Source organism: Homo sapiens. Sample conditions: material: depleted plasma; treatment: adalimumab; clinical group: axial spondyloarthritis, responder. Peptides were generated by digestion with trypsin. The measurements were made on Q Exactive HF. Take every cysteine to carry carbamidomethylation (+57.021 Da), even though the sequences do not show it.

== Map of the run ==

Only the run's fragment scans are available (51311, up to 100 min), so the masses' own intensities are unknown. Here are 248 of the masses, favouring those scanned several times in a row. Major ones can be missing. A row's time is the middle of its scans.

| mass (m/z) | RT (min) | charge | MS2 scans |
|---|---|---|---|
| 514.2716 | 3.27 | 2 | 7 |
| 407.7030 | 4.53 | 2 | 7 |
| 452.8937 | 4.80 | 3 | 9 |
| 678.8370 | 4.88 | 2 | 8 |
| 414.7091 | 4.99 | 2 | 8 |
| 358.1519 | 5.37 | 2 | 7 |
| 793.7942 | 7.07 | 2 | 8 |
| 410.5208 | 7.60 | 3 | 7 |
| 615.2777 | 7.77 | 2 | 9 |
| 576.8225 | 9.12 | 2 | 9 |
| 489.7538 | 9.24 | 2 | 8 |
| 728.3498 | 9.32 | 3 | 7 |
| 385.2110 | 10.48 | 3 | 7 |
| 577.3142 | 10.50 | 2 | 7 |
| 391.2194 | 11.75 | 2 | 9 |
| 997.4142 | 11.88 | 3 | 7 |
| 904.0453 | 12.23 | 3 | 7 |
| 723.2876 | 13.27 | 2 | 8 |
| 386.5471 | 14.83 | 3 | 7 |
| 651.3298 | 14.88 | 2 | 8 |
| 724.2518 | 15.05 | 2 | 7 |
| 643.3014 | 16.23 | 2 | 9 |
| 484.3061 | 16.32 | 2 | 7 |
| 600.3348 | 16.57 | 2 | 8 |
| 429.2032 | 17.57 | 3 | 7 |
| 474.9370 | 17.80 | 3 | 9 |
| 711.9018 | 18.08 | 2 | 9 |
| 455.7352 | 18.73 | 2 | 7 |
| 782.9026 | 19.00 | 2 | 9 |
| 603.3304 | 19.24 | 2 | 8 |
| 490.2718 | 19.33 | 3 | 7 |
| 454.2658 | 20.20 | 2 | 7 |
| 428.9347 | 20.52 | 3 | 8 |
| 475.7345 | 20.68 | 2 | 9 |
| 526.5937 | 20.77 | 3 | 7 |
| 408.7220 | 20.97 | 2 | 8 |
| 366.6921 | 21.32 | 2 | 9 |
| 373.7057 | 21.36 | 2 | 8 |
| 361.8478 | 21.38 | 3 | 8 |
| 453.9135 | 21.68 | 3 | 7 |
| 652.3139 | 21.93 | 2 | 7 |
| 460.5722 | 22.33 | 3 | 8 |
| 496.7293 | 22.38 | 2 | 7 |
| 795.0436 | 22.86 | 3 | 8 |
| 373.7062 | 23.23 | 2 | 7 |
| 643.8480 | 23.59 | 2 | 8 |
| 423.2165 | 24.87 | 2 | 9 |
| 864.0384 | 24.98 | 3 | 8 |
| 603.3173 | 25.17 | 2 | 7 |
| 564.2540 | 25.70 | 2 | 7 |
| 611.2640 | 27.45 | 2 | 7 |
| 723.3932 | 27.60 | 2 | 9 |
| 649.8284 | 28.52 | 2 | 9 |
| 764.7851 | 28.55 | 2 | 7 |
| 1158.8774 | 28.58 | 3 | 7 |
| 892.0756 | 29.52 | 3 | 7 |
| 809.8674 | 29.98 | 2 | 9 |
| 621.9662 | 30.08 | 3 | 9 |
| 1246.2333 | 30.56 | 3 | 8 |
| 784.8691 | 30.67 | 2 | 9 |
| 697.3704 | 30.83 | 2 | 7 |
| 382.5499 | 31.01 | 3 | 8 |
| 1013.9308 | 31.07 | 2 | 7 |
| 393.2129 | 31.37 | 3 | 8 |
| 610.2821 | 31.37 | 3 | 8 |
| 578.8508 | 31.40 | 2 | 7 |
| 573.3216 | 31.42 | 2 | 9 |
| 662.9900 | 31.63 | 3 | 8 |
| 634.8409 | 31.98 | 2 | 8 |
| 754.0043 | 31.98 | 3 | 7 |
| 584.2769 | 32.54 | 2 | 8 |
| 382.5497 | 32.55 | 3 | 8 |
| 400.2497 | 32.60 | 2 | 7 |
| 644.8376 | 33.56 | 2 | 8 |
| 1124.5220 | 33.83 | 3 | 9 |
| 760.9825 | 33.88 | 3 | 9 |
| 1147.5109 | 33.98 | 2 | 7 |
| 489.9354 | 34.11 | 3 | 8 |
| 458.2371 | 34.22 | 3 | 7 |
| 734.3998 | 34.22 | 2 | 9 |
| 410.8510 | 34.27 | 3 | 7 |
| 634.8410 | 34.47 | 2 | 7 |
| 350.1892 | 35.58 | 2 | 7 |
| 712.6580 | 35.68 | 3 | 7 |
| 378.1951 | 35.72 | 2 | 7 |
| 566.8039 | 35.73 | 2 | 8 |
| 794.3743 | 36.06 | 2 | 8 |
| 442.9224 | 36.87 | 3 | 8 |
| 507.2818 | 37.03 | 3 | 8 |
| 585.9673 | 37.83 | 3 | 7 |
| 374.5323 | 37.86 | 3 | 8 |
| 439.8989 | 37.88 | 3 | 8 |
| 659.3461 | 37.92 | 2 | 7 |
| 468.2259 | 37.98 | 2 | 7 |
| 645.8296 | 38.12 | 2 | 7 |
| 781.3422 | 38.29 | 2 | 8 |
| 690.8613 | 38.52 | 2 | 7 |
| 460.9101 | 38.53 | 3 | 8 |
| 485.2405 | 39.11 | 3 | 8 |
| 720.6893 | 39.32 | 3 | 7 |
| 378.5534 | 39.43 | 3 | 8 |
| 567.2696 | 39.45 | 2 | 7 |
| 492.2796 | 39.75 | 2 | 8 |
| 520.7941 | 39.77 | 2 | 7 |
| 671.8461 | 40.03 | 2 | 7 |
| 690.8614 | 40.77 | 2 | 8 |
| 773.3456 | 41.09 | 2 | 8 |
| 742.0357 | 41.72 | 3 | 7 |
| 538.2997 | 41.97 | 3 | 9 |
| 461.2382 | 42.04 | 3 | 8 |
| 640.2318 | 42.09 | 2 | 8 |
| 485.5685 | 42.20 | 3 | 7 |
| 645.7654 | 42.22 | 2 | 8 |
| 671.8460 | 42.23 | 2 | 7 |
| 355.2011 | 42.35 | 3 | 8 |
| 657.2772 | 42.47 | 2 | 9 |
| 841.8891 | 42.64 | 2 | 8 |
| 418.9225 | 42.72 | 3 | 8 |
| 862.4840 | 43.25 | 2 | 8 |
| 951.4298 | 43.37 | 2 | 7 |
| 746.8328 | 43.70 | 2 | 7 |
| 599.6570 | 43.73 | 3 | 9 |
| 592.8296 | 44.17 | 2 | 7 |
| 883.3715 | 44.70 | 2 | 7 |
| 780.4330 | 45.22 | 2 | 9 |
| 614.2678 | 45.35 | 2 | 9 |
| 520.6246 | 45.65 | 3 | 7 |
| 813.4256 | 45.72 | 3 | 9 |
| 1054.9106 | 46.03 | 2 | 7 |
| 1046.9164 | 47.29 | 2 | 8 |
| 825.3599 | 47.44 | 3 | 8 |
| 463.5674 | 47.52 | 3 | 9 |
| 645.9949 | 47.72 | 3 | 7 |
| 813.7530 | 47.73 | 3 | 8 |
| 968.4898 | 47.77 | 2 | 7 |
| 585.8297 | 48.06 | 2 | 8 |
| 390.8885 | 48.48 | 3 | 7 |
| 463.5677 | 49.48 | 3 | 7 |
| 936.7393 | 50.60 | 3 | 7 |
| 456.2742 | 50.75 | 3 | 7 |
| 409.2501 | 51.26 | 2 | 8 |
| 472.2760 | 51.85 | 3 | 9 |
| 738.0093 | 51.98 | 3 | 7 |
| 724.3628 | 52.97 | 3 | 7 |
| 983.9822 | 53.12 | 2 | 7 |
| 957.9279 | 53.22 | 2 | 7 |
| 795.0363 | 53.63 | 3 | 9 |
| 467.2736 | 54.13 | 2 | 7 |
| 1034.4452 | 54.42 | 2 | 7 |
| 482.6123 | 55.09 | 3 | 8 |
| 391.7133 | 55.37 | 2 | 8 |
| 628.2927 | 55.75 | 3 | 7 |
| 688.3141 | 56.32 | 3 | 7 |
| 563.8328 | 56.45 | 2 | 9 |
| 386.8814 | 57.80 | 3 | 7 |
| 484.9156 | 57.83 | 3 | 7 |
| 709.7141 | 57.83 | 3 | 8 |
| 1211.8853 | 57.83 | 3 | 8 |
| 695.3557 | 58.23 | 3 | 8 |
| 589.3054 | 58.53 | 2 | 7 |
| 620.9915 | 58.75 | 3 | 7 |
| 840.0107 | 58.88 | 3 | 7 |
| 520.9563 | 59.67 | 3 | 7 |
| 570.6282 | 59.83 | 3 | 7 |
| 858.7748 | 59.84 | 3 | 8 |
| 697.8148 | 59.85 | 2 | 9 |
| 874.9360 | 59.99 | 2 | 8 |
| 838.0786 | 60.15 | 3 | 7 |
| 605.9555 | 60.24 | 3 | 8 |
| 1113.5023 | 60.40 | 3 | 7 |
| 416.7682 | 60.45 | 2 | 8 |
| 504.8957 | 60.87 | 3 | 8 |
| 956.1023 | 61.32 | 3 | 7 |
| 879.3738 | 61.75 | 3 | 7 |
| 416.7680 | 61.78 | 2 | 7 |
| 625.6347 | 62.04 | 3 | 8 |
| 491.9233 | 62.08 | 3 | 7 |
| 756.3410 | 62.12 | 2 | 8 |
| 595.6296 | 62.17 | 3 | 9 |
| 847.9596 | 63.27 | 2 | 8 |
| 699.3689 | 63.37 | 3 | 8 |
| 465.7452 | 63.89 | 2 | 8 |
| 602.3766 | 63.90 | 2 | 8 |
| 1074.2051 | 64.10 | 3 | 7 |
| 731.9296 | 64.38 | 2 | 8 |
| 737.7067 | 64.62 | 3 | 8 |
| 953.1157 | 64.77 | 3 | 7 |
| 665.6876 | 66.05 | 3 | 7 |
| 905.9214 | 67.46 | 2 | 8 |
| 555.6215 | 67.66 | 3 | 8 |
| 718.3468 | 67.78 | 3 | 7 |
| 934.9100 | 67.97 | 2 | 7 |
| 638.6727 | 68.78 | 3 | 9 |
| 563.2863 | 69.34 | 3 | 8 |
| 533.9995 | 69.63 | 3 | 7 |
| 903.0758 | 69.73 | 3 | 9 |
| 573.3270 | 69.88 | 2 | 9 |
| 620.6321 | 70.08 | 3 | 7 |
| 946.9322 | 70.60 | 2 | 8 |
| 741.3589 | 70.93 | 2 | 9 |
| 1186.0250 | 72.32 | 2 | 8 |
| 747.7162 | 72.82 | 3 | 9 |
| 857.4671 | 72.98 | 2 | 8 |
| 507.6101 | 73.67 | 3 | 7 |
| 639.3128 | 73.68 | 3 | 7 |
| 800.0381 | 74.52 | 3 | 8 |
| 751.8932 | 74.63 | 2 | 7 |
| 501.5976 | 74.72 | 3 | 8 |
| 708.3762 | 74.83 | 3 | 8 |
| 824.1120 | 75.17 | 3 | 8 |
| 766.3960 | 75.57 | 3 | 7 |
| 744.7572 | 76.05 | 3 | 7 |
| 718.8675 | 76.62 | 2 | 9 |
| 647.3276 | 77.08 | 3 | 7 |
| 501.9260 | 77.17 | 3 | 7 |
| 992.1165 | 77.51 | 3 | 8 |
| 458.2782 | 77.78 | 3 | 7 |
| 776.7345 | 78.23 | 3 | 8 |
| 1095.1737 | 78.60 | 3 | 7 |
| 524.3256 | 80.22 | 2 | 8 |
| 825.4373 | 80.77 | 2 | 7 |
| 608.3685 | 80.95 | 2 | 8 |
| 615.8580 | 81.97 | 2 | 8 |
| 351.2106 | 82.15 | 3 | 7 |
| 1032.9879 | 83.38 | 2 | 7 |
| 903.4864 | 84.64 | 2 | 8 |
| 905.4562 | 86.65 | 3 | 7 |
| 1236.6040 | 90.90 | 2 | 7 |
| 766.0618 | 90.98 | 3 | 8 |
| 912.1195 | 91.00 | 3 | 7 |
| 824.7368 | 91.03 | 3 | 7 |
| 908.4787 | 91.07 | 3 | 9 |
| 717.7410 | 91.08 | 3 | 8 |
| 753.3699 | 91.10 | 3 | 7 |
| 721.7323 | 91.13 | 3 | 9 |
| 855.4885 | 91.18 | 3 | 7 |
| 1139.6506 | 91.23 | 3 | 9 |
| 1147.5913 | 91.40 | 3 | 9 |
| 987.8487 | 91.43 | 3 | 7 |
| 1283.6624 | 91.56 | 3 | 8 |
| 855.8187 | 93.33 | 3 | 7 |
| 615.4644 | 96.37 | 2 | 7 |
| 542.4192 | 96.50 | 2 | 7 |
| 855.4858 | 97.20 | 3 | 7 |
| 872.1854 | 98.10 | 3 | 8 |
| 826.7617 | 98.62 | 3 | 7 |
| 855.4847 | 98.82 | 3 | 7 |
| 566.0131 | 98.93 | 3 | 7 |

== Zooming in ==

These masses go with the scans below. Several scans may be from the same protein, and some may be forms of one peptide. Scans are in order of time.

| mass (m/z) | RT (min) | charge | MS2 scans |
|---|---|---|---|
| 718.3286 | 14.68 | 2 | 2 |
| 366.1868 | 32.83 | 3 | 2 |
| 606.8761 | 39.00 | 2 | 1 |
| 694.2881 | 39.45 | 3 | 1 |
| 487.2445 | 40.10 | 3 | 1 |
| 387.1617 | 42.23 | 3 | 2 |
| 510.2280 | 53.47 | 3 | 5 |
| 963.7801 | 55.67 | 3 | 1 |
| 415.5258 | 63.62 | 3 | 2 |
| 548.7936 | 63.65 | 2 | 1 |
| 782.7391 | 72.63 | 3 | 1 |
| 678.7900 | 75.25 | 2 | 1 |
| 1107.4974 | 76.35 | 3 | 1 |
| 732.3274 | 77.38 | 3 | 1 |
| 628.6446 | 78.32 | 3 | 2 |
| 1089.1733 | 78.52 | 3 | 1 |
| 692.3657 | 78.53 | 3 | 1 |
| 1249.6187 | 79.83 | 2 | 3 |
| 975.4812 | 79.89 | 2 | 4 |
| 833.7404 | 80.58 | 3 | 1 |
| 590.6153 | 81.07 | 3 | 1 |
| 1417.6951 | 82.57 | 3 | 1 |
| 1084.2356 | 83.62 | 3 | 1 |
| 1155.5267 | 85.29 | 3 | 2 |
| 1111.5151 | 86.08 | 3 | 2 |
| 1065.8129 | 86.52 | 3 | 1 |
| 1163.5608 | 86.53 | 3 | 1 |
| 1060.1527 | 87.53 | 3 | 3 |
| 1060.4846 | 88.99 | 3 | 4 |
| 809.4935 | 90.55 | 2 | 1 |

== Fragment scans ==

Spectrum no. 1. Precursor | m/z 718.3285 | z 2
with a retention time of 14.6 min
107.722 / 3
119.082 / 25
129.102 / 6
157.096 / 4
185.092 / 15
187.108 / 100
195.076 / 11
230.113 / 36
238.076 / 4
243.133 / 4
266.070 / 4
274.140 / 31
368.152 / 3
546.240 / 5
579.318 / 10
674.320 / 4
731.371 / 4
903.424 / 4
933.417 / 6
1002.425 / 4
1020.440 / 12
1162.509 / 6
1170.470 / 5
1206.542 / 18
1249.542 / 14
Assignments: 187.108: y2 +PA | 274.140: y3 +S | 1206.542: y12 | 230.113: b2 +TQ | 903.424: b9 | 1162.509: b11 +MQ | 1249.542: b12 +S | 157.096: int SP-CO | 185.092: int SP
Sequence: TQSSDGKAQMQSPA 90%
Protein: Plasma kallikrein (KLKB1, P03952)

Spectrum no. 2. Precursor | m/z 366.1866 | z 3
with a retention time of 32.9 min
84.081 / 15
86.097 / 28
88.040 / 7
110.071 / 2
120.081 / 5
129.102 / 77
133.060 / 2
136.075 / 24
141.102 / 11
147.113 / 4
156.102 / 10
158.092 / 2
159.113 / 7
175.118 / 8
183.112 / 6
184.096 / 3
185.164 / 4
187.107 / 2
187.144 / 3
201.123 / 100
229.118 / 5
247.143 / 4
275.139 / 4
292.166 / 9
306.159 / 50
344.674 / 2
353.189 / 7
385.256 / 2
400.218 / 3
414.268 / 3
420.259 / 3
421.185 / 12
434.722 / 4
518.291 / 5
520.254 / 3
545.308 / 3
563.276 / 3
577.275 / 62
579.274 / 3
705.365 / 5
Assignments: 175.118: y1 +R | 306.159: y2 +M | 421.185: y3 +D | 520.254: y4 +V | 577.275: y5 +G | 705.365: y6 +K | 353.189: y6^2+ | 434.722: y7^2+ +Y | 229.118: b2 +DI | 158.092: y1-NH3 | 344.674: y6-NH3^2+ | 88.040: a1 | 201.123: a2 | 292.166: int YK | 400.218: int KGVD | 84.081: Imm-K-NH3 | 86.097: Imm-L/I | 136.075: Imm-Y
Sequence: DIYKGVDMR 99%
Protein: Plasma kallikrein (KLKB1, P03952)

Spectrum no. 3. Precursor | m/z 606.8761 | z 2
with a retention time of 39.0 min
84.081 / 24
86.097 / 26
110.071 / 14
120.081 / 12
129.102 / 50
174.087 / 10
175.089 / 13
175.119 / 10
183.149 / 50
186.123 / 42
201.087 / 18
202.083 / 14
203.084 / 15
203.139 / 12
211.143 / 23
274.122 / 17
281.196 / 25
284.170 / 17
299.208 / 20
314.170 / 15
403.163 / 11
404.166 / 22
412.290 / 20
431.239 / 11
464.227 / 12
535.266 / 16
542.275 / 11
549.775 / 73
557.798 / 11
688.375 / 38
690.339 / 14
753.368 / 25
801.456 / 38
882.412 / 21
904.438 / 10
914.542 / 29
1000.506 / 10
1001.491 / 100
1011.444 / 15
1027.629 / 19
Assignments: 284.170: y2 +HK | 431.239: y3 +F | 688.375: y6 +GTV | 801.456: y7 +I | 914.542: y8 +L | 1027.629: y9 +L | 186.123: b2 +GK | 299.208: b3 +L | 412.290: b4 +L | 129.102: y1-H2O | 281.196: b3-H2O | 84.081: Imm-K-NH3 | 86.097: Imm-L/I | 110.071: Imm-H | 120.081: Imm-F
Sequence: GKLLIGTVFHK 80% / GKILIGTVFHK 15%
Protein: Serum paraoxonase/arylesterase 1 (PON1, P27169) (or a close relative)

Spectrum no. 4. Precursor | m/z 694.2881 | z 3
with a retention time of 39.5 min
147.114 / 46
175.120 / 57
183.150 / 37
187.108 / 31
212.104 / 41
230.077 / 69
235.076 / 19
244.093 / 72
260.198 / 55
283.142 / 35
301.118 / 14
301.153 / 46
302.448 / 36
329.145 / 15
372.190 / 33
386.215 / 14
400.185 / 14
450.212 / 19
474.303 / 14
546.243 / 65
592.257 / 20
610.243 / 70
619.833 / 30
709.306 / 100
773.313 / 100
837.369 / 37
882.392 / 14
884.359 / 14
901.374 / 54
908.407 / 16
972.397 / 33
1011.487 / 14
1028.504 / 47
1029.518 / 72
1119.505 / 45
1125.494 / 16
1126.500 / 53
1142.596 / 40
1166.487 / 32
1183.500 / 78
Assignments: 175.120: y1 +R | 450.212: y3 +QM(ox) | 610.243: y4 +C | 773.313: y5 +Y | 901.374: y6 +Q | 972.397: y7 +A | 1183.500: y9 +PN | 592.257: y9^2+ | 230.077: b3 +GGD | 329.145: b4 +V | 400.185: b5 +A | 386.215: y3-CH4SO | 546.243: y4-CH4SO | 709.306: y5-CH4SO | 837.369: y6-CH4SO | 908.407: y7-CH4SO | 1119.505: y9-CH4SO | 1166.487: y9-NH3 | 301.153: a4 | 372.190: a5 | 283.142: int PNA
Sequence: GGDVASM(ox)YTPNAQYCQM(ox)R 99%
Protein: Plasma kallikrein (KLKB1, P03952)

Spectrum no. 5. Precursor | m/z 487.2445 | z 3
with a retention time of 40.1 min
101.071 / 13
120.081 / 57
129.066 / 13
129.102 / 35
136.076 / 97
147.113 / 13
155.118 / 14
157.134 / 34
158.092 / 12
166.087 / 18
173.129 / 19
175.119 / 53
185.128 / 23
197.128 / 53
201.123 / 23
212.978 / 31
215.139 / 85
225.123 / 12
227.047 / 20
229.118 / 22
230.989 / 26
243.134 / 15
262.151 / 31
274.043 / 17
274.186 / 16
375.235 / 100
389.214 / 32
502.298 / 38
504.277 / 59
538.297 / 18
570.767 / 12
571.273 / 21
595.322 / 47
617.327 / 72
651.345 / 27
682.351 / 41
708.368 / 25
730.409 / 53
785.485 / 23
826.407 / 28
Assignments: 175.119: y1 +R | 375.235: y3 +SL | 538.297: y4 +Y | 595.322: y5 +G | 682.351: y6 +S | 826.407: y8 +GS | 185.128: b2 +IA | 158.092: y1-NH3 | 157.134: a2 | 101.071: Imm-Q | 136.076: Imm-Y
Sequence: IAYGTQGSSGYSLR 99%
Protein: Plasma kallikrein (KLKB1, P03952)

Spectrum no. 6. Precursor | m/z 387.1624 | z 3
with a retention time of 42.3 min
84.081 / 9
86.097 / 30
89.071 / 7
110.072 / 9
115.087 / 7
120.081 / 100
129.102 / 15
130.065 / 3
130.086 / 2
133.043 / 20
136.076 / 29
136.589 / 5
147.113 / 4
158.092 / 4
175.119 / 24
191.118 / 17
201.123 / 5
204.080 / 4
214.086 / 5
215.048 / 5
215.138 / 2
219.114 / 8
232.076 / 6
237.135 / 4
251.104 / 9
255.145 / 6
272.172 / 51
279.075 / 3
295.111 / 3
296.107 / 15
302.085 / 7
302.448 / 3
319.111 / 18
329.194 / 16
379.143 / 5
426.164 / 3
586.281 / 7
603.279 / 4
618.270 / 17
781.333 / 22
Assignments: 175.119: y1 +R | 329.194: y3 +PG | 586.281: y5 +PC | 426.164: b3 +DYF | 158.092: y1-NH3 | 251.104: a2 | 120.081: Imm-F | 133.043: Imm-C(cam) | 136.076: Imm-Y
Sequence: DYFM(ox)PCPGR picked at isotope +1 30%
Protein: Hemopexin (HPX, P02790), if the peptide is right

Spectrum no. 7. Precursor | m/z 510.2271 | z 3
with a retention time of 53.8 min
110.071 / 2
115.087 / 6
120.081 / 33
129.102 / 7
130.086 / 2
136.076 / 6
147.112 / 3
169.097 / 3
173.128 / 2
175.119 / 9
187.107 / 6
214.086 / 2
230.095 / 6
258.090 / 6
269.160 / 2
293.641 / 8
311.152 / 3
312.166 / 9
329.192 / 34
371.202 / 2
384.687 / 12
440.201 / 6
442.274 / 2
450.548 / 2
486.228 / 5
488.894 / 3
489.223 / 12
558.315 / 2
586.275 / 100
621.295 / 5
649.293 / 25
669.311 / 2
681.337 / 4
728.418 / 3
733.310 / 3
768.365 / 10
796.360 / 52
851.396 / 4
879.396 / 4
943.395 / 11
Assignments: 175.119: y1 +R | 329.192: y3 +PG | 489.223: y4 +C | 586.275: y5 +P | 293.641: y5^2+ | 733.310: y6 +M(ox) | 371.202: b3 +DVR | 486.228: b4 +D | 649.293: b5 +Y | 796.360: b6 +F | 943.395: b7 +M(ox) | 312.166: y3-NH3 | 669.311: y6-CH4SO | 879.396: b7-CH4SO | 187.107: a2 | 621.295: a5 | 768.365: a6 | 488.894: p-CH4SO^3+ | 230.095: int PC-CO | 258.090: int PC | 120.081: Imm-F | 136.076: Imm-Y
Sequence: DVRDYFM(ox)PCPGR 99%
Protein: Hemopexin (HPX, P02790)

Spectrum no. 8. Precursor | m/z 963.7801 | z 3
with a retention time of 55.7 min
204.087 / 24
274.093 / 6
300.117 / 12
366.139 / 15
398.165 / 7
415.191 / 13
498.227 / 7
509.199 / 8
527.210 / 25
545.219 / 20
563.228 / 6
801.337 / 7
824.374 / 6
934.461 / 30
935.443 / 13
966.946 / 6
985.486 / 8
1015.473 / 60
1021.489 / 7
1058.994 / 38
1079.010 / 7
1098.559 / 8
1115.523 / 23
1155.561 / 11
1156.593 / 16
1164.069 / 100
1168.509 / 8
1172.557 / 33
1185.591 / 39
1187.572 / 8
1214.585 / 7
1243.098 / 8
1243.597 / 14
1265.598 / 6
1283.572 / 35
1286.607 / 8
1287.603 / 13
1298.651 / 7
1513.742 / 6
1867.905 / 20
Assignments: none made
Sequence: no reliable match

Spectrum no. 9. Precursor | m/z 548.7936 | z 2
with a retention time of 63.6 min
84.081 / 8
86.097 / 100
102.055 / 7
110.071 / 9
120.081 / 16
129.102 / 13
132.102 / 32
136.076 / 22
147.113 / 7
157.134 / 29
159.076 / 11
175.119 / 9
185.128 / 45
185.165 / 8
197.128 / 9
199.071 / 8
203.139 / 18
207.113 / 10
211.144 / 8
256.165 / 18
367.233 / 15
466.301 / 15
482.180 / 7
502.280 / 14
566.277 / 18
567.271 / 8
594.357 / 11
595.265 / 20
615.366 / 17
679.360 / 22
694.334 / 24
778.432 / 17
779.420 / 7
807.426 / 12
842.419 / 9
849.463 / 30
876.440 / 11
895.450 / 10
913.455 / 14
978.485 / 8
Assignments: 132.102: y1 +L | 203.139: y2 +A | 482.180: b4 | 595.265: b5 +L | 694.334: b6 +V | 807.426: b7 +L | 185.128: y2-H2O | 876.440: b8-H2O | 567.271: a5 | 779.420: a7 | 86.097: Imm-L/I | 110.071: Imm-H
Sequence: CSPHLVLSAL 99%
Protein: Hemopexin (HPX, P02790)

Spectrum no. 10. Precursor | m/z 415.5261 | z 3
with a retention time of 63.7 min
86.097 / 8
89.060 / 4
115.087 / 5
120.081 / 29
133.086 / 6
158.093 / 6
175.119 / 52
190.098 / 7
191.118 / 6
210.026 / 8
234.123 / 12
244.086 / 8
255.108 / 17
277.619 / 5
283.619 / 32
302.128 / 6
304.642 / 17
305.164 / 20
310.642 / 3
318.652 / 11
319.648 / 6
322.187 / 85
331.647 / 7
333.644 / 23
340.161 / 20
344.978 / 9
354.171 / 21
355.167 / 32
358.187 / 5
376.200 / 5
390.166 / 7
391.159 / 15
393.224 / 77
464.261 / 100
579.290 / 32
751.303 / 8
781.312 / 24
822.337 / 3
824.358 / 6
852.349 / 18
Assignments: 175.119: y1 +R | 322.187: y2 +F | 393.224: y3 +A | 464.261: y4 +A | 302.128: y5^2+ +D(al) | 781.312: b7 | 852.349: b8 +A | 158.093: y1-NH3 | 305.164: y2-NH3 | 376.200: y3-NH3 | 234.123: a2 | 824.358: a8 | 120.081: Imm-F
Sequence: NFPSPVDAAFR + an aluminium ion in place of three protons (+23.958 Da) (site open) 90%
Protein: Hemopexin (HPX, P02790)

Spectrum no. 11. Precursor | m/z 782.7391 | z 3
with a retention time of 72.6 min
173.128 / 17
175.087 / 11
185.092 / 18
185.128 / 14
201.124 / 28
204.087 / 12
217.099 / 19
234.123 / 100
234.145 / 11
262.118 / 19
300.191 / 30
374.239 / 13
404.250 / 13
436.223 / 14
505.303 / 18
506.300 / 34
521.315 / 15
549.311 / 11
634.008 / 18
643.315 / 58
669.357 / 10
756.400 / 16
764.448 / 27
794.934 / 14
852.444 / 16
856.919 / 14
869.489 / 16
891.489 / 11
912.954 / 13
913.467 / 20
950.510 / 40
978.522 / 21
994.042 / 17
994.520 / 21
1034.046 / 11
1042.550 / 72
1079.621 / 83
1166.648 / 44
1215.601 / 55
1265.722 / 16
Assignments: 794.934: y14^2+ | 852.444: y15^2+ +D | 950.510: y17^2+ +PV | 994.042: y18^2+ +S | 1042.550: y19^2+ +P | 262.118: b2 +NF | 1034.046: y19-NH3^2+ | 234.123: a2
Sequence: NFPSPVDAAFRQ(deam)GHNSVFLIK picked at isotope +1 75%
Protein: Hemopexin (HPX, P02790), if the peptide is right

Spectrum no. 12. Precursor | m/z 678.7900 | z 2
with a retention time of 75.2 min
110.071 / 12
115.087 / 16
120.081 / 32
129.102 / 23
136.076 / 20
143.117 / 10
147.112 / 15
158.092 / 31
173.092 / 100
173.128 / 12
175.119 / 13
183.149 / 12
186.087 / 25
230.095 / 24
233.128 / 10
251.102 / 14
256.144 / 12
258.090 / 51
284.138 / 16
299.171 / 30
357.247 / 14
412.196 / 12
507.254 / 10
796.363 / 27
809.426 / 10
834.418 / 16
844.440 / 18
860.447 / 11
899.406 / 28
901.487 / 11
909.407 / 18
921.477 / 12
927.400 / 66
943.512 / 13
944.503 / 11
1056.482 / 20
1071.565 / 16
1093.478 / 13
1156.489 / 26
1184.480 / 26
Assignments: 173.092: y2 +PG | 796.363: b6 | 927.400: b7 +M | 1184.480: b9 +PC | 909.407: b7-H2O | 899.406: a7 | 1156.489: a9 | 120.081: Imm-F | 136.076: Imm-Y
Sequence: DVRDYFMPCPG 60%
Protein: Hemopexin (HPX, P02790), if the peptide is right

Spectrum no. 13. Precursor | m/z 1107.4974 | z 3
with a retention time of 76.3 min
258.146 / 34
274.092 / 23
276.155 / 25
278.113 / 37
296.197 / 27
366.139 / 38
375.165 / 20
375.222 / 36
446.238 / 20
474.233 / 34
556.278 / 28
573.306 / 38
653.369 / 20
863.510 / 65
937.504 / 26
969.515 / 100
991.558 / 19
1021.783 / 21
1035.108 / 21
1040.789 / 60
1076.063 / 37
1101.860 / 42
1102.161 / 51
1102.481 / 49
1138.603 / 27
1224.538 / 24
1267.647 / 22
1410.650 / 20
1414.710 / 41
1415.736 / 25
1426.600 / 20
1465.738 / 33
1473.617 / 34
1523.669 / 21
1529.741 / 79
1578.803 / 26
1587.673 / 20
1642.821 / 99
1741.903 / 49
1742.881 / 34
Assignments: 276.155: y2 +EK | 375.222: y3 +V | 1426.600: y25^2+ | 1021.783: y27^3+ +PN | 1040.789: y28^3+ +G | 258.146: b3 +SLG | 556.278: b6 +PNS | 1473.617: b27^2+ | 1587.673: b29^2+ +VE | 1523.669: y27-NH3^2+
Sequence: SLGPNSCSANGPGLYLIHGPNLYCYSDVEK + a potassium ion in place of a proton (+37.956 Da) (site open) 40%
Protein: Hemopexin (HPX, P02790), if the peptide is right

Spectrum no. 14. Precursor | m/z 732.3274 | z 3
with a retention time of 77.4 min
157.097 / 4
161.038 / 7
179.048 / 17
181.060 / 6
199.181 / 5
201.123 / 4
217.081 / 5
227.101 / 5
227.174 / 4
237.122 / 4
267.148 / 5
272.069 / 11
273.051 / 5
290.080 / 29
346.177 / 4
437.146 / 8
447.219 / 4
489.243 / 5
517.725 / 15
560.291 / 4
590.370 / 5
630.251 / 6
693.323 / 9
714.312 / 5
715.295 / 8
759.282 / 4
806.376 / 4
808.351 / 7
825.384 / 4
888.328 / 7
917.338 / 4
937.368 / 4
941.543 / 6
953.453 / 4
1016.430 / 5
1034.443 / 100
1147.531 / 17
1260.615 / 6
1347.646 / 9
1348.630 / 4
Assignments: 267.148: y4^2+ | 693.323: y5 +C | 808.351: y6 +D | 1034.443: y8 +PE | 517.725: y8^2+ | 1147.531: y9 +L | 1260.615: y10 +L | 1347.646: y11 +S | 806.376: y13^2+ +TY | 953.453: y15^2+ +FF | 290.080: b2 +CQ(deam) | 437.146: b3 +F | 1016.430: y8-H2O | 272.069: b2-H2O | 273.051: b2-NH3 | 917.338: b7-H2O | 199.181: int LL-CO | 201.123: int SL | 227.101: int PE | 227.174: int LL | 630.251: int PEDCK
Sequence: CQ(deam)FFTYSLLPEDCKEEK 99%
Protein: Plasma kallikrein (KLKB1, P03952)

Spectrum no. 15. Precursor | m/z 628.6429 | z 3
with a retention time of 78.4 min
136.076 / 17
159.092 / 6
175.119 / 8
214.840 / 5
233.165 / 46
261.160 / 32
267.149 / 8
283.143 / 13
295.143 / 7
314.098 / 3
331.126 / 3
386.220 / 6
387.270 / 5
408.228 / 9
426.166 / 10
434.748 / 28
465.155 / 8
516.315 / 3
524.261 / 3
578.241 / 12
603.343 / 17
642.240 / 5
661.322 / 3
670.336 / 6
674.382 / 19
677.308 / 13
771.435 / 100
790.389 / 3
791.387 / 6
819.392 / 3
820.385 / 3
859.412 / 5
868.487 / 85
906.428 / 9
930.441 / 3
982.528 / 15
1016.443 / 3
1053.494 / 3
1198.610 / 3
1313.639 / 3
Assignments: 175.119: y1 +R | 387.270: y3 +VL | 516.315: y4 +E | 603.343: y5 +S | 674.382: y6 +A | 771.435: y7 +P | 386.220: y7^2+ | 868.487: y8 +P | 434.748: y8^2+ | 982.528: y9 +N | 1198.610: y11 +SE | 1313.639: y12 +D | 261.160: b2 +IF | 408.228: b3 +F | 1016.443: b8 | 233.165: a2 | 267.149: int FF-CO | 295.143: int FF | 331.126: int SEN | 426.166: int FYD | 136.076: Imm-Y
Sequence: IFFYDSENPPASEVLR 99%
Protein: Serum paraoxonase/arylesterase 1 (PON1, P27169)

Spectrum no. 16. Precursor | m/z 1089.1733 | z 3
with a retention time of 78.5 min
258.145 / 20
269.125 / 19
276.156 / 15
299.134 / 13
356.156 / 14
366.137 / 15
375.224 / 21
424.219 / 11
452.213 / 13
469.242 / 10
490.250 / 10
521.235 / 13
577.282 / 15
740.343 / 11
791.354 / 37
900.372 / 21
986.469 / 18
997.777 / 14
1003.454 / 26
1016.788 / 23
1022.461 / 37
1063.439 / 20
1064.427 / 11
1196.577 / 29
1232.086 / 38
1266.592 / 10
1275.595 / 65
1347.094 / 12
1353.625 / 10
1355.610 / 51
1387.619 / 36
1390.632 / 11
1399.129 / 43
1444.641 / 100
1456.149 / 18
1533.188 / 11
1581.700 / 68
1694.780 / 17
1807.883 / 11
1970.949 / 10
Assignments: 276.156: y2 +EK | 375.224: y3 +V | 490.250: y4 +D | 577.282: y5 +S | 740.343: y6 +Y | 900.372: y7 +C | 1063.439: y8 +Y | 1387.619: y11 +PNL | 1444.641: y12 +G | 1581.700: y13 +H | 791.354: y13^2+ | 1694.780: y14 +I | 1807.883: y15 +L | 1970.949: y16 +Y | 1196.577: y21^2+ | 1232.086: y22^2+ +A | 1275.595: y23^2+ +S | 1355.610: y24^2+ +C | 1399.129: y25^2+ +S | 1456.149: y26^2+ +N | 1003.454: y27^3+ +P | 1533.188: y28^2+ +G | 1022.461: y28^3+ | 258.145: b3 +SLG | 469.242: b5 +PN | 1266.592: y23-H2O^2+ | 1347.094: y24-NH3^2+ | 1390.632: y25-NH3^2+ | 452.213: b5-NH3 | 269.125: int GPN | 299.134: int PNS | 356.156: int GPNS
Sequence: SLGPNSCSAN(-nh3)GPGLYLIHGPNLYCYSDVEK 70%
Protein: Hemopexin (HPX, P02790), if the peptide is right

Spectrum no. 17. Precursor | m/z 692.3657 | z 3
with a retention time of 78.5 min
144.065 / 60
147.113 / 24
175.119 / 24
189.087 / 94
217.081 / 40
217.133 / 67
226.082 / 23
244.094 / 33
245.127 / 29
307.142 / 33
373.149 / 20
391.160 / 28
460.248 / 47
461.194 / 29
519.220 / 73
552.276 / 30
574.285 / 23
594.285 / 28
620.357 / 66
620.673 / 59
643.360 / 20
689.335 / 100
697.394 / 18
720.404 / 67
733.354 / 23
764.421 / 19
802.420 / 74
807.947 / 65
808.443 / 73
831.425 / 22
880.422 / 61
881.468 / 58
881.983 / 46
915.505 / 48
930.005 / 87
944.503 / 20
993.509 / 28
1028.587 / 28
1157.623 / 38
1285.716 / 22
Assignments: 147.113: y1 +K | 552.276: y4 +QNY | 689.335: y5 +H | 802.420: y6 +I | 915.505: y7 +I | 1028.587: y8 +I | 1157.623: y9 +E | 1285.716: y10 +K | 643.360: y10^2+ | 764.421: y12^2+ +Q(deam)I | 807.947: y13^2+ +S | 881.468: y14^2+ +F | 930.005: y15^2+ +P | 217.081: b2 +DT | 461.194: b4 +PF | 189.087: a2 | 217.133: int PF-CO | 245.127: int PF | 574.285: int PFSQ(deam)I | 808.443: y13^2+ isotope
Sequence: DTPFSQ(deam)IKEIIIHQNYK 95%
Protein: Plasma kallikrein (KLKB1, P03952)

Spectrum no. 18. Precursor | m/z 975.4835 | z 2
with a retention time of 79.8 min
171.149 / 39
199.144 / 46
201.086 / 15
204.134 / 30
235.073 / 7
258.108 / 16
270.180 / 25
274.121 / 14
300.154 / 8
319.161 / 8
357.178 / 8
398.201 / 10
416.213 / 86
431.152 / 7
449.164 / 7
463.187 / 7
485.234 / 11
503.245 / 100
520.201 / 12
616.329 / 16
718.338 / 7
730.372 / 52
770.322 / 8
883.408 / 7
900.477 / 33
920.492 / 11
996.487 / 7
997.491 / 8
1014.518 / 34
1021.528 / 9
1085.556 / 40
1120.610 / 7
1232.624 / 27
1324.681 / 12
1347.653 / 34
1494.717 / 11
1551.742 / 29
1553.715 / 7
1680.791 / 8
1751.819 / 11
Assignments: 204.134: y2 +GK | 319.161: y3 +D | 416.213: y4 +P | 503.245: y5 +S | 616.329: y6 +I | 730.372: y7 +N | 900.477: y9 +GI | 1014.518: y10 +N | 1085.556: y11 +A | 1232.624: y12 +F | 1347.653: y13 +D | 1494.717: y14 +F | 1551.742: y15 +G | 1680.791: y16 +E | 1751.819: y17 +A | 199.144: b2 +VV | 270.180: b3 +A | 718.338: b7 | 398.201: y4-H2O | 485.234: y5-H2O | 997.491: y10-NH3 | 171.149: a2 | 201.086: int AE | 258.108: int AEG | 300.154: int VAE | 357.178: int VAEG | 449.164: int EGFD
Sequence: VVAEGFDFANGINISPDGK 99%
Protein: Serum paraoxonase/arylesterase 1 (PON1, P27169)

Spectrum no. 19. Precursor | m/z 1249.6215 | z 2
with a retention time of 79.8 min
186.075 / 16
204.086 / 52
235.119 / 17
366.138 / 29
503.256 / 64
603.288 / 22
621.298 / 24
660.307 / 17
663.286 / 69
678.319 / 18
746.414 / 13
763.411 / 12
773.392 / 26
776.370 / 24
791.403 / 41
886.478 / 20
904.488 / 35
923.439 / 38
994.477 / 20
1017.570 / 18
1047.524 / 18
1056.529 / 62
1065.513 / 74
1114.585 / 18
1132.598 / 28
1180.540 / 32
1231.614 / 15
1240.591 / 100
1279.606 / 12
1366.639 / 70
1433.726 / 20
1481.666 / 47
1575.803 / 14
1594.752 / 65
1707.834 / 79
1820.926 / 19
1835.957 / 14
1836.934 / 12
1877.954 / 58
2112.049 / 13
Assignments: 503.256: y5 | 663.286: y6 +C | 776.370: y7 +I | 923.439: y8 +F | 994.477: y9 +A | 1065.513: y10 +A | 1180.540: y11 +D | 1279.606: y12 +V | 1366.639: y13 +S | 1481.666: y14 +D | 1594.752: y15 +L | 1707.834: y16 +I | 1820.926: y17 +I | 1877.954: y18 +G | 2112.049: y20 +PH | 1056.529: y20^2+ | 621.298: b6 | 678.319: b7 +G | 791.403: b8 +I | 904.488: b9 +I | 1017.570: b10 +L | 1132.598: b11 +D | 1433.726: b14 +SVD | 1575.803: b16 +AA | 1835.957: b18 +FI | 603.288: b6-H2O | 660.307: b7-H2O | 773.392: b8-H2O | 886.478: b9-H2O | 1114.585: b11-H2O | 763.411: a8 | 235.119: int PH
Sequence: EVGTPHGIILDSVDAAFICPGSSR 99%
Protein: Hemopexin (HPX, P02790)

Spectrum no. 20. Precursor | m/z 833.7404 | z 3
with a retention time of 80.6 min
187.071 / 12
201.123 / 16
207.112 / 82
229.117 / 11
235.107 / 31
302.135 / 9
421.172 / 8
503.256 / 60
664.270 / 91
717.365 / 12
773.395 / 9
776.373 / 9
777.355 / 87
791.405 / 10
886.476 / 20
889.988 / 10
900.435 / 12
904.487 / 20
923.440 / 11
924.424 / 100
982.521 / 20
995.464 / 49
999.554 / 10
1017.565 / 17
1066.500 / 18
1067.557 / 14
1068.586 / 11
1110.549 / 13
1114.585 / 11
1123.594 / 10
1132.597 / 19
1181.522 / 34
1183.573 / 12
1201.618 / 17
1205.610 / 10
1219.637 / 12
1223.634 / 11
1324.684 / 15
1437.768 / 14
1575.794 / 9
Assignments: none made
Sequence: none found

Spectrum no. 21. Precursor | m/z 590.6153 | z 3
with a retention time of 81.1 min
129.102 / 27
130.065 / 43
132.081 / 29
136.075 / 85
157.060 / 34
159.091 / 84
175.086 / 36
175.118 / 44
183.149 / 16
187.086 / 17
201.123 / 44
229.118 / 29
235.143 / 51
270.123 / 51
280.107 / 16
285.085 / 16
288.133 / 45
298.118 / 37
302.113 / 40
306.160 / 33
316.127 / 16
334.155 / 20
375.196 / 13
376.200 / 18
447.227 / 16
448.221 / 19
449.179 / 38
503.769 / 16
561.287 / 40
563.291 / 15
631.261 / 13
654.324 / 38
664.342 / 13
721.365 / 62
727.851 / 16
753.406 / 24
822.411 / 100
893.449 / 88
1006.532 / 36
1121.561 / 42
Assignments: 175.118: y1 +R | 563.291: y4 +MKE | 664.342: y5 +T | 721.365: y6 +G | 822.411: y7 +T | 893.449: y8 +A | 447.227: y8^2+ | 1006.532: y9 +L | 503.769: y9^2+ | 1121.561: y10 +D | 561.287: y10^2+ | 654.324: y11^2+ +W | 727.851: y12^2+ +F | 316.127: b2 +EW | 298.118: b2-H2O | 631.261: b4-H2O | 288.133: a2 | 201.123: int DL-CO | 229.118: int DL | 302.113: int WD | 306.160: int WF-CO | 334.155: int WF | 449.179: int FWD | 159.091: Imm-W
Sequence: EWFWDLATGTMKER 99%
Protein: Hemopexin (HPX, P02790)

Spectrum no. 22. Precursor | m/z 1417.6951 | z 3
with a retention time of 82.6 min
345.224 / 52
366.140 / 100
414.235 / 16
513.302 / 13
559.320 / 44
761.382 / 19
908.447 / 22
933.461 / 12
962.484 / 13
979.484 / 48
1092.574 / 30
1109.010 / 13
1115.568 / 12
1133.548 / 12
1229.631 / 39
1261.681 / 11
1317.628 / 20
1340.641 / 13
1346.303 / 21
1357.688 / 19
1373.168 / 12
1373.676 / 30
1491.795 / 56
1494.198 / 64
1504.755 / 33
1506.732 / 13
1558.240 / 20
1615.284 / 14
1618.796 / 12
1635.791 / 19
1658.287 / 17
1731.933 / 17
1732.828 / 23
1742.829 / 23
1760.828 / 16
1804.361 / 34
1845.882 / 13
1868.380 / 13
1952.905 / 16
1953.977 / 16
Assignments: 345.224: y3 +VAR | 559.320: y5 +VD | 761.382: y7 +SD | 908.447: y8 +F | 979.484: y9 +A | 1092.574: y10 +L | 1229.631: y11 +H | 1357.688: y12 +Q | 1504.755: y13 +F | 1109.010: y19^2+ | 1494.198: y26^2+ | 1558.240: y27^2+ +K | 1658.287: y29^2+ +SL | 1868.380: y33^2+ | 414.235: b4 | 513.302: b5 +V | 933.461: b9 | 1261.681: b12 +SLK | 1340.641: y12-NH3 | 1845.882: y16-NH3 | 1115.568: b11-H2O
Sequence: VLSNVESGFSLKPCALSEIGCHMNIFQHLAFSDVDVAR picked at isotope +3 90%
Protein: Plasma kallikrein (KLKB1, P03952)

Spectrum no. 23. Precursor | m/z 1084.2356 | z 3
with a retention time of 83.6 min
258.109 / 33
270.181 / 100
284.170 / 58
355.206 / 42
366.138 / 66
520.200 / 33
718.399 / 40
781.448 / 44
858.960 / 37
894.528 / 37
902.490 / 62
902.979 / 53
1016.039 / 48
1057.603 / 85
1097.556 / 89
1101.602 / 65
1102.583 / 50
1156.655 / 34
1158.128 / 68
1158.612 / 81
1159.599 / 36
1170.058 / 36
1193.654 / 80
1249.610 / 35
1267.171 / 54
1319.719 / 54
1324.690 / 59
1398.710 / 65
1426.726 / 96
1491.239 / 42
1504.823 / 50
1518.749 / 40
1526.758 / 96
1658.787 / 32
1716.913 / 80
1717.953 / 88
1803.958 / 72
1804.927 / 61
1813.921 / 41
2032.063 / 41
Relative to scan 18, this peptide measures about 1300.73 Da heavier. Shared peaks include scan 18's b3. Shifted by that mass: scan 18's y4 to 1716.913 (y15 here), y5 to 1803.958 (y16 here).
Assignments: 284.170: y2 +HK | 355.206: y3 +A | 781.448: y7 | 894.528: y8 +I | 1057.603: y9 +Y | 1156.655: y10 +V | 1319.719: y11 +Y | 1504.823: y13 +GK | 1716.913: y15 +PD | 858.960: y15^2+ | 1803.958: y16 +S | 902.490: y16^2+ | 1016.039: y18^2+ +NI | 1158.128: y21^2+ +NGI | 1193.654: y22^2+ +A | 1267.171: y23^2+ +F | 1324.690: y24^2+ +D | 1426.726: y26^2+ +GF | 1491.239: y27^2+ +E | 1526.758: y28^2+ +A | 270.181: b3 +VVA | 1097.556: b21^2+ | 1170.058: b22-H2O^2+ | 258.109: int AEG
Sequence: VVAEGFDFANGINISPDGKYVYIAELLAHK 99%
Protein: Serum paraoxonase/arylesterase 1 (PON1, P27169)

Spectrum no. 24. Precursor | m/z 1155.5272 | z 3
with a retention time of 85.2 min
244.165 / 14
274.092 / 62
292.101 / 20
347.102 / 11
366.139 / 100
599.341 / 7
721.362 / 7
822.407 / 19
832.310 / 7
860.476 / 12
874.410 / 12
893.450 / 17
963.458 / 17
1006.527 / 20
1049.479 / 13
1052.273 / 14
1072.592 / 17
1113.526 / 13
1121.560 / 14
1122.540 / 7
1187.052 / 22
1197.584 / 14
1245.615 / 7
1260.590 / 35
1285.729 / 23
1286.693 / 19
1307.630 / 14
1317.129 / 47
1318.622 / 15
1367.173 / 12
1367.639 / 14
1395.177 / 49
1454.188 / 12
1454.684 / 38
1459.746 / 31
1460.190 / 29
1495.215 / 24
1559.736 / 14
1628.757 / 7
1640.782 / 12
Relative to scan 21, the neutral mass is about 1694.74 Da heavier. Shared peaks include that scan's y6, y7, y8, y9 and y10.
Assignments: 721.362: y6 | 822.407: y7 +T | 893.450: y8 +A | 1006.527: y9 +L | 1121.560: y10 +D | 1307.630: y11 +W | 1454.684: y12 +F | 1640.782: y13 +W | 963.458: y15^2+ +RE | 1049.479: y17^2+ +GD | 1113.526: y18^2+ +Q | 1187.052: y19^2+ +F | 1260.590: y20^2+ +F | 1317.129: y21^2+ +L | 1395.177: y23^2+ +GV | 1495.215: y25^2+ +AE | 1559.736: y26^2+ +Q(deam) | 347.102: b3 +GEC | 832.310: b8
Sequence: GECQ(deam)AEGVLFFQGDREWFWDLATGTMKER 95%
Protein: Hemopexin (HPX, P02790)

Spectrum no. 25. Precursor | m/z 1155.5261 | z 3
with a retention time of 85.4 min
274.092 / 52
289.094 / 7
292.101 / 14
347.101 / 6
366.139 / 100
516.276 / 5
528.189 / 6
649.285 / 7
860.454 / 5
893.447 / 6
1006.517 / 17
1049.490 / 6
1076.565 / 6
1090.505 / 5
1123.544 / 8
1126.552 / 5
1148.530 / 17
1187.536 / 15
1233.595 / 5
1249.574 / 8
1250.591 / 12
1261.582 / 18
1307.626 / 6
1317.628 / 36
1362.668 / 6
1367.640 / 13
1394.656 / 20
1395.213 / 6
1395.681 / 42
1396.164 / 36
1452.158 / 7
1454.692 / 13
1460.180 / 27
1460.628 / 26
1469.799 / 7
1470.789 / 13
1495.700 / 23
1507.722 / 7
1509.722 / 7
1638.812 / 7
The same precursor as scan 24 and at about the same time. A modification may sit on another residue here, which would move the fragments between the two sites. Recurring here: scan 24's b3, y8, y9, y11, y12 and y17^2+.
Assignments: 893.447: y8 | 1006.517: y9 +L | 1307.626: y11 +WD | 1454.692: y12 +F | 1049.490: y17^2+ | 1187.536: y19^2+ +FQ(deam) | 1317.628: y21^2+ +LF | 1395.681: y23^2+ +GV | 1460.180: y24^2+ +E | 1495.700: y25^2+ +A | 347.101: b3 +GEC | 528.189: b5-H2O
Sequence: GECQAEGVLFFQ(deam)GDREWFWDLATGTMKER 85%
Protein: Hemopexin (HPX, P02790)

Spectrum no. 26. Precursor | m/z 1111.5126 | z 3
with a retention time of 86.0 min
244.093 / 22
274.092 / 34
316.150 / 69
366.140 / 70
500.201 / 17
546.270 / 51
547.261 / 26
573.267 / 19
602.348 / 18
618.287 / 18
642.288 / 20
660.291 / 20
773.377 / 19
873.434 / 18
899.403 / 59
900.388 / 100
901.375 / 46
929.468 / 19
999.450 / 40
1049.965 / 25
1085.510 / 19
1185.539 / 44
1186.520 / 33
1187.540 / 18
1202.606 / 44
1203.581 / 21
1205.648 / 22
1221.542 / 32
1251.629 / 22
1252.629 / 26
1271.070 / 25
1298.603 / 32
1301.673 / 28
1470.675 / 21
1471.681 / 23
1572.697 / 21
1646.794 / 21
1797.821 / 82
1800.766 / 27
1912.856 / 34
Assignments: 546.270: y5 | 900.388: y8 +GCH | 999.450: y9 +V | 1185.539: y10 +W | 1298.603: y11 +L | 1470.675: y13 +GD | 1797.821: y16 +PET | 899.403: y16^2+ | 1912.856: y17 +D | 1049.965: y19^2+ +SV | 1221.542: y22^2+ +DN(deam)I | 1271.070: y23^2+ +V | 316.150: b3 +SLD | 660.291: b6-H2O | 773.377: b7-H2O | 873.434: b8-NH3 | 500.201: int PETGD | 1471.681: y13 isotope
Sequence: SLDFNTLVDN(deam)ISVDPETGDLWVGCHPNGMK picked at isotope +1 90%
Protein: Serum paraoxonase/arylesterase 1 (PON1, P27169)

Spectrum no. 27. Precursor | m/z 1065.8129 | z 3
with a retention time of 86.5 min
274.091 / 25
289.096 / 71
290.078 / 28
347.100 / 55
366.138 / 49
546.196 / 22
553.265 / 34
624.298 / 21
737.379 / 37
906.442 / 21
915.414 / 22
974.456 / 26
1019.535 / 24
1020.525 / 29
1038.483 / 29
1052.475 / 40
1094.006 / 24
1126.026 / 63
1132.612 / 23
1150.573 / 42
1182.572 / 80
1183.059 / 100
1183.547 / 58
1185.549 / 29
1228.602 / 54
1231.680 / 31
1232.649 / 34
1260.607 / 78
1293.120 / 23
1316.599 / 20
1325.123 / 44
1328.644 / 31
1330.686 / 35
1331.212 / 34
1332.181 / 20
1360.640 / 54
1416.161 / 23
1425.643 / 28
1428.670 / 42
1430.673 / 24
Assignments: 553.265: y5 | 624.298: y6 +A | 737.379: y7 +L | 1038.483: y9 +WD | 1185.549: y10 +F | 1052.475: y17^2+ | 1126.026: y18^2+ +F | 1182.572: y19^2+ +L | 1260.607: y21^2+ +GV | 1325.123: y22^2+ +E | 1360.640: y23^2+ +A | 347.100: b3 +GEC | 546.196: b5 +QA | 1228.602: y21-CH4SO^2+ | 1293.120: y22-CH4SO^2+ | 1316.599: y22-NH3^2+ | 1328.644: y23-CH4SO^2+ | 1416.161: y24-NH3^2+ | 289.096: int CQ | 290.078: int EC
Sequence: GECQAEGVLFFQGDREWFWDLATGTM(ox)K picked at isotope +1 90%
Protein: Hemopexin (HPX, P02790)

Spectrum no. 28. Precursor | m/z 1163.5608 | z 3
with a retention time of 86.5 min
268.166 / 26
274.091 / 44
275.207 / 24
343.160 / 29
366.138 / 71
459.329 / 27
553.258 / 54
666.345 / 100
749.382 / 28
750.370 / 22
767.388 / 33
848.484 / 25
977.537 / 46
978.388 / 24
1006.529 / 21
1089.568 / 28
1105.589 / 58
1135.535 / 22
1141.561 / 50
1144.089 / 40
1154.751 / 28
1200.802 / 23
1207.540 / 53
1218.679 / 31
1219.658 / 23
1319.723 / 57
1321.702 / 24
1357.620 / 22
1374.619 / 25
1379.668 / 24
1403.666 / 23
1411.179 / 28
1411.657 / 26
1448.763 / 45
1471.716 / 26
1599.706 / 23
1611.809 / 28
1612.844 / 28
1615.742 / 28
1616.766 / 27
Assignments: 275.207: y2 +KK | 459.329: y4 +AL | 848.484: y7 +ELM(ox) | 977.537: y8 +E | 1105.589: y9 +Q | 1218.679: y10 +L | 1319.723: y11 +T | 1448.763: y12 +E | 1611.809: y13 +Y | 553.258: b5-H2O | 666.345: b6-H2O | 767.388: b7-H2O | 1357.620: b12-H2O | 1471.716: b13-NH3 | 343.160: int LDN
Sequence: Q(deam)VLDNLTMEKSDLEMQ(deam)YETLQEELM(ox)ALKK 40% / QVLDN(deam)LTMEKSDLEMQYETLQEELM(ox)ALKK picked at isotope +1 20% / QVLDN(deam)LTMEKSDLEMQ(deam)YETLQEELM(ox)ALKK 15% / Q(deam)VLDNLTMEKSDLEMQYETLQEELM(ox)ALKK picked at isotope +1 10%
Protein: Keratin, type I cytoskeletal 9 (KRT9, P35527) (or a close relative), a common contaminant

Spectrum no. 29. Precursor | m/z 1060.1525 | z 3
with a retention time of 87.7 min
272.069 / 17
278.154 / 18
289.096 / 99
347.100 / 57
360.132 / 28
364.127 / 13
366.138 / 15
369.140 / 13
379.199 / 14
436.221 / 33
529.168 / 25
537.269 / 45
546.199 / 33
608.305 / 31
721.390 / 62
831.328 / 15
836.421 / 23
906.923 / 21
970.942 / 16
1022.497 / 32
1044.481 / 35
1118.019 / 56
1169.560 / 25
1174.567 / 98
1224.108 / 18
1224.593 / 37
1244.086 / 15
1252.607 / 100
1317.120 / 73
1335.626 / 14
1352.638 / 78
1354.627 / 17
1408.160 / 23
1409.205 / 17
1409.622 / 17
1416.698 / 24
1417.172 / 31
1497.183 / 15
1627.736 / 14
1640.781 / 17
Relative to scan 25, the neutral mass is about 286.12 Da lighter. Recurring here: scan 25's b3. Shifted by that mass, divided by the ion's charge: scan 25's y19^2+ to 1044.481 (y17^2+ here), y21^2+ to 1174.567 (y19^2+ here), y23^2+ to 1252.607 (y21^2+ here), y24^2+ to 1317.120 (y22^2+ here), y25^2+ to 1352.638 (y23^2+ here).
Assignments: 278.154: y2 +MK | 379.199: y3 +T | 436.221: y4 +G | 537.269: y5 +T | 608.305: y6 +A | 721.390: y7 +L | 836.421: y8 +D | 1022.497: y9 +W | 1169.560: y10 +F | 1640.781: y13 +REW | 906.923: y15^2+ +GD | 970.942: y16^2+ +Q | 1044.481: y17^2+ +F | 1118.019: y18^2+ +F | 1174.567: y19^2+ +L | 1224.108: y20^2+ +V | 1252.607: y21^2+ +G | 1317.120: y22^2+ +E | 1352.638: y23^2+ +A | 1416.698: y24^2+ +Q | 347.100: b3 +GEC | 546.199: b5 +QA | 831.328: b8 +EGV | 1244.086: y21-NH3^2+ | 1408.160: y24-NH3^2+ | 529.168: b5-NH3 | 289.096: int CQ | 360.132: int CQA
Sequence: GECQAEGVLFFQGDREWFWDLATGTMK 99%
Protein: Hemopexin (HPX, P02790)

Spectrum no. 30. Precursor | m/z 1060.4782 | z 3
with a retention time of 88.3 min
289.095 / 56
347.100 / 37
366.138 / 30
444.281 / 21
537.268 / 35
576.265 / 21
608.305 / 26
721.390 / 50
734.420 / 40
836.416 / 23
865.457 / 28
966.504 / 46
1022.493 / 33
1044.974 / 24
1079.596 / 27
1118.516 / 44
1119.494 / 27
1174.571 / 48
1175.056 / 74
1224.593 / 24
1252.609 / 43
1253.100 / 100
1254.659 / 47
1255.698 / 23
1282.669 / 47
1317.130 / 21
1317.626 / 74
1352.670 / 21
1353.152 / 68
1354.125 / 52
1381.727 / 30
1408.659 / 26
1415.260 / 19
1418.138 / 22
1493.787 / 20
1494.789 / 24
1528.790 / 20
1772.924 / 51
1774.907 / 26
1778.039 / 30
Against scan 29, this peptide measures about 0.98 Da heavier. The peaks in common include that scan's b3, y5, y6, y7, y8 and y9. Moved by the same mass, divided by the ion's charge: scan 29's y17^2+ to 1044.974, y18^2+ to 1118.516, y19^2+ to 1175.056, y20^2+ to 1224.593, y21^2+ to 1253.100.
Assignments: 537.268: y5 | 608.305: y6 +A | 721.390: y7 +L | 836.416: y8 +D | 1022.493: y9 +W | 1044.974: y17^2+ | 1118.516: y18^2+ +F | 1175.056: y19^2+ +L | 1224.593: y20^2+ +V | 1253.100: y21^2+ +G | 1317.626: y22^2+ +E | 1353.152: y23^2+ +A | 347.100: b3 +GEC | 1408.659: y24-NH3^2+ | 289.095: int CQ
Sequence: GECQAEGVLFFQ(deam)GDREWFWDLATGTMK 90%
Protein: Hemopexin (HPX, P02790)

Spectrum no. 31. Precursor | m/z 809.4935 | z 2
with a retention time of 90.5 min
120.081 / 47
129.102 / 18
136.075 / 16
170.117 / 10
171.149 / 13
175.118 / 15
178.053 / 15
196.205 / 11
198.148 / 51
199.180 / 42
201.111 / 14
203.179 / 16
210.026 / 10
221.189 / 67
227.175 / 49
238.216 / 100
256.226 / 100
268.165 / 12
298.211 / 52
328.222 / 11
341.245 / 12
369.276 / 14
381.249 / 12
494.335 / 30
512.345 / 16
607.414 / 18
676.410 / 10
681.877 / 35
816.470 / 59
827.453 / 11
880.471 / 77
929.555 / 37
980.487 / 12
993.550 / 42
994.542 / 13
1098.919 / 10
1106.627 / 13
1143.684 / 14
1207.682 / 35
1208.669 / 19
Assignments: 175.118: y1 +R | 676.410: y6 | 880.471: y8 +GM(ox) | 993.550: y9 +L | 1106.627: y10 +L | 1207.682: y11 +T | 227.175: b2 +LI | 298.211: b3 +A | 512.345: b5 +LT | 816.470: y8-CH4SO | 929.555: y9-CH4SO | 1143.684: y11-CH4SO | 494.335: b5-H2O | 607.414: b6-H2O | 199.180: a2 | 328.222: int LTL | 120.081: Imm-F
Sequence: LIALTLLGM(ox)GLALFR 99%
Protein: Serum paraoxonase/arylesterase 1 (PON1, P27169)

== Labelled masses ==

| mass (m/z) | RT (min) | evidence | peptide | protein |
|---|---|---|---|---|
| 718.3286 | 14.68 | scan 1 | TQSSDGKAQMQSPA | KLKB1 |
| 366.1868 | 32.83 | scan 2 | DIYKGVDMR | KLKB1 |
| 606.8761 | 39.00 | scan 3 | GKLLIGTVFHK (I or L uncertain) | PON1 (or a close relative) |
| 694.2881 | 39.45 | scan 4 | GGDVASM(ox)YTPNAQYCQM(ox)R | KLKB1 |
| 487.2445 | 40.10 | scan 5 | IAYGTQGSSGYSLR | KLKB1 |
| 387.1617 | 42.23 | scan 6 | DYFM(ox)PCPGR picked at isotope +1 (only a guess) | HPX, if the peptide is right |
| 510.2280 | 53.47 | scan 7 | DVRDYFM(ox)PCPGR | HPX |
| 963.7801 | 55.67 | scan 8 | unknown | - |
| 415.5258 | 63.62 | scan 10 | NFPSPVDAAFR, carrying an aluminium ion in place of three protons (+23.958 Da) at an undetermined site | HPX |
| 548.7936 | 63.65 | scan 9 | CSPHLVLSAL | HPX |
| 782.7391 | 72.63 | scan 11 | NFPSPVDAAFRQ(deam)GHNSVFLIK picked at isotope +1 (uncertain) | HPX, if the peptide is right |
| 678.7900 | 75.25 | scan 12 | DVRDYFMPCPG (uncertain) | HPX, if the peptide is right |
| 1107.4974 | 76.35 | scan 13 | SLGPNSCSANGPGLYLIHGPNLYCYSDVEK, carrying a potassium ion in place of a proton (+37.956 Da) at an undetermined site (only a guess) | HPX, if the peptide is right |
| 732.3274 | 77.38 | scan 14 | CQ(deam)FFTYSLLPEDCKEEK | KLKB1 |
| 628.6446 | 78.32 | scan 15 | IFFYDSENPPASEVLR | PON1 |
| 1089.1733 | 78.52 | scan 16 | SLGPNSCSAN(-nh3)GPGLYLIHGPNLYCYSDVEK (uncertain) | HPX, if the peptide is right |
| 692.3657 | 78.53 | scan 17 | DTPFSQ(deam)IKEIIIHQNYK | KLKB1 |
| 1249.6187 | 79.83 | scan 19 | EVGTPHGIILDSVDAAFICPGSSR | HPX |
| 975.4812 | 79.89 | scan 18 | VVAEGFDFANGINISPDGK | PON1 |
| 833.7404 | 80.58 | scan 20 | unknown | - |
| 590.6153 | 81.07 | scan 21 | EWFWDLATGTMKER | HPX |
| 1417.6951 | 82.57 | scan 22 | VLSNVESGFSLKPCALSEIGCHMNIFQHLAFSDVDVAR picked at isotope +3 | KLKB1 |
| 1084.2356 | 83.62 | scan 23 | VVAEGFDFANGINISPDGKYVYIAELLAHK | PON1 |
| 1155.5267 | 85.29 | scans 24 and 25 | GECQ(deam)AEGVLFFQGDREWFWDLATGTMKER | HPX |
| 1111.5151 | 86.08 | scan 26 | SLDFNTLVDN(deam)ISVDPETGDLWVGCHPNGMK picked at isotope +1 | PON1 |
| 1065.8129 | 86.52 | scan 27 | GECQAEGVLFFQGDREWFWDLATGTM(ox)K picked at isotope +1 | HPX |
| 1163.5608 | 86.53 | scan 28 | Q(deam)VLDNLTMEKSDLEMQ(deam)YETLQEELM(ox)ALKK (modification uncertain) | KRT9 (or a close relative), a contaminant |
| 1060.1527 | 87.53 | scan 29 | GECQAEGVLFFQGDREWFWDLATGTMK | HPX |
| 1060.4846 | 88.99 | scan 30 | GECQAEGVLFFQ(deam)GDREWFWDLATGTMK | HPX |
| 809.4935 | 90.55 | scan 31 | LIALTLLGM(ox)GLALFR | PON1 |

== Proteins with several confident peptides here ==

- Scans 1, 2, 4, 5, 14, 17 and 22: 7 peptides of Plasma kallikrein (KLKB1, P03952). These scans cover residues 33-50, 114-122, 181-218, 328-344, 360-373, 460-476 and 625-638 of its 638 residues.
- Scans 3, 15, 18, 23, 26 and 31: 6 peptides of Serum paraoxonase/arylesterase 1 (PON1, P27169). These scans cover residues 4-18, 215-244, 261-306 and 339-349 of its 355 residues. 1 of the peptides could also come from a close relative.
- Scans 7, 9, 10, 19, 21, 24, 25, 27, 29 and 30: 7 peptides of Hemopexin (HPX, P02790). These scans cover residues 92-102, 152-180, 223-234, 257-266 and 348-371 of its 462 residues. Scans 6, 11, 12, 13 and 16 may belong here too.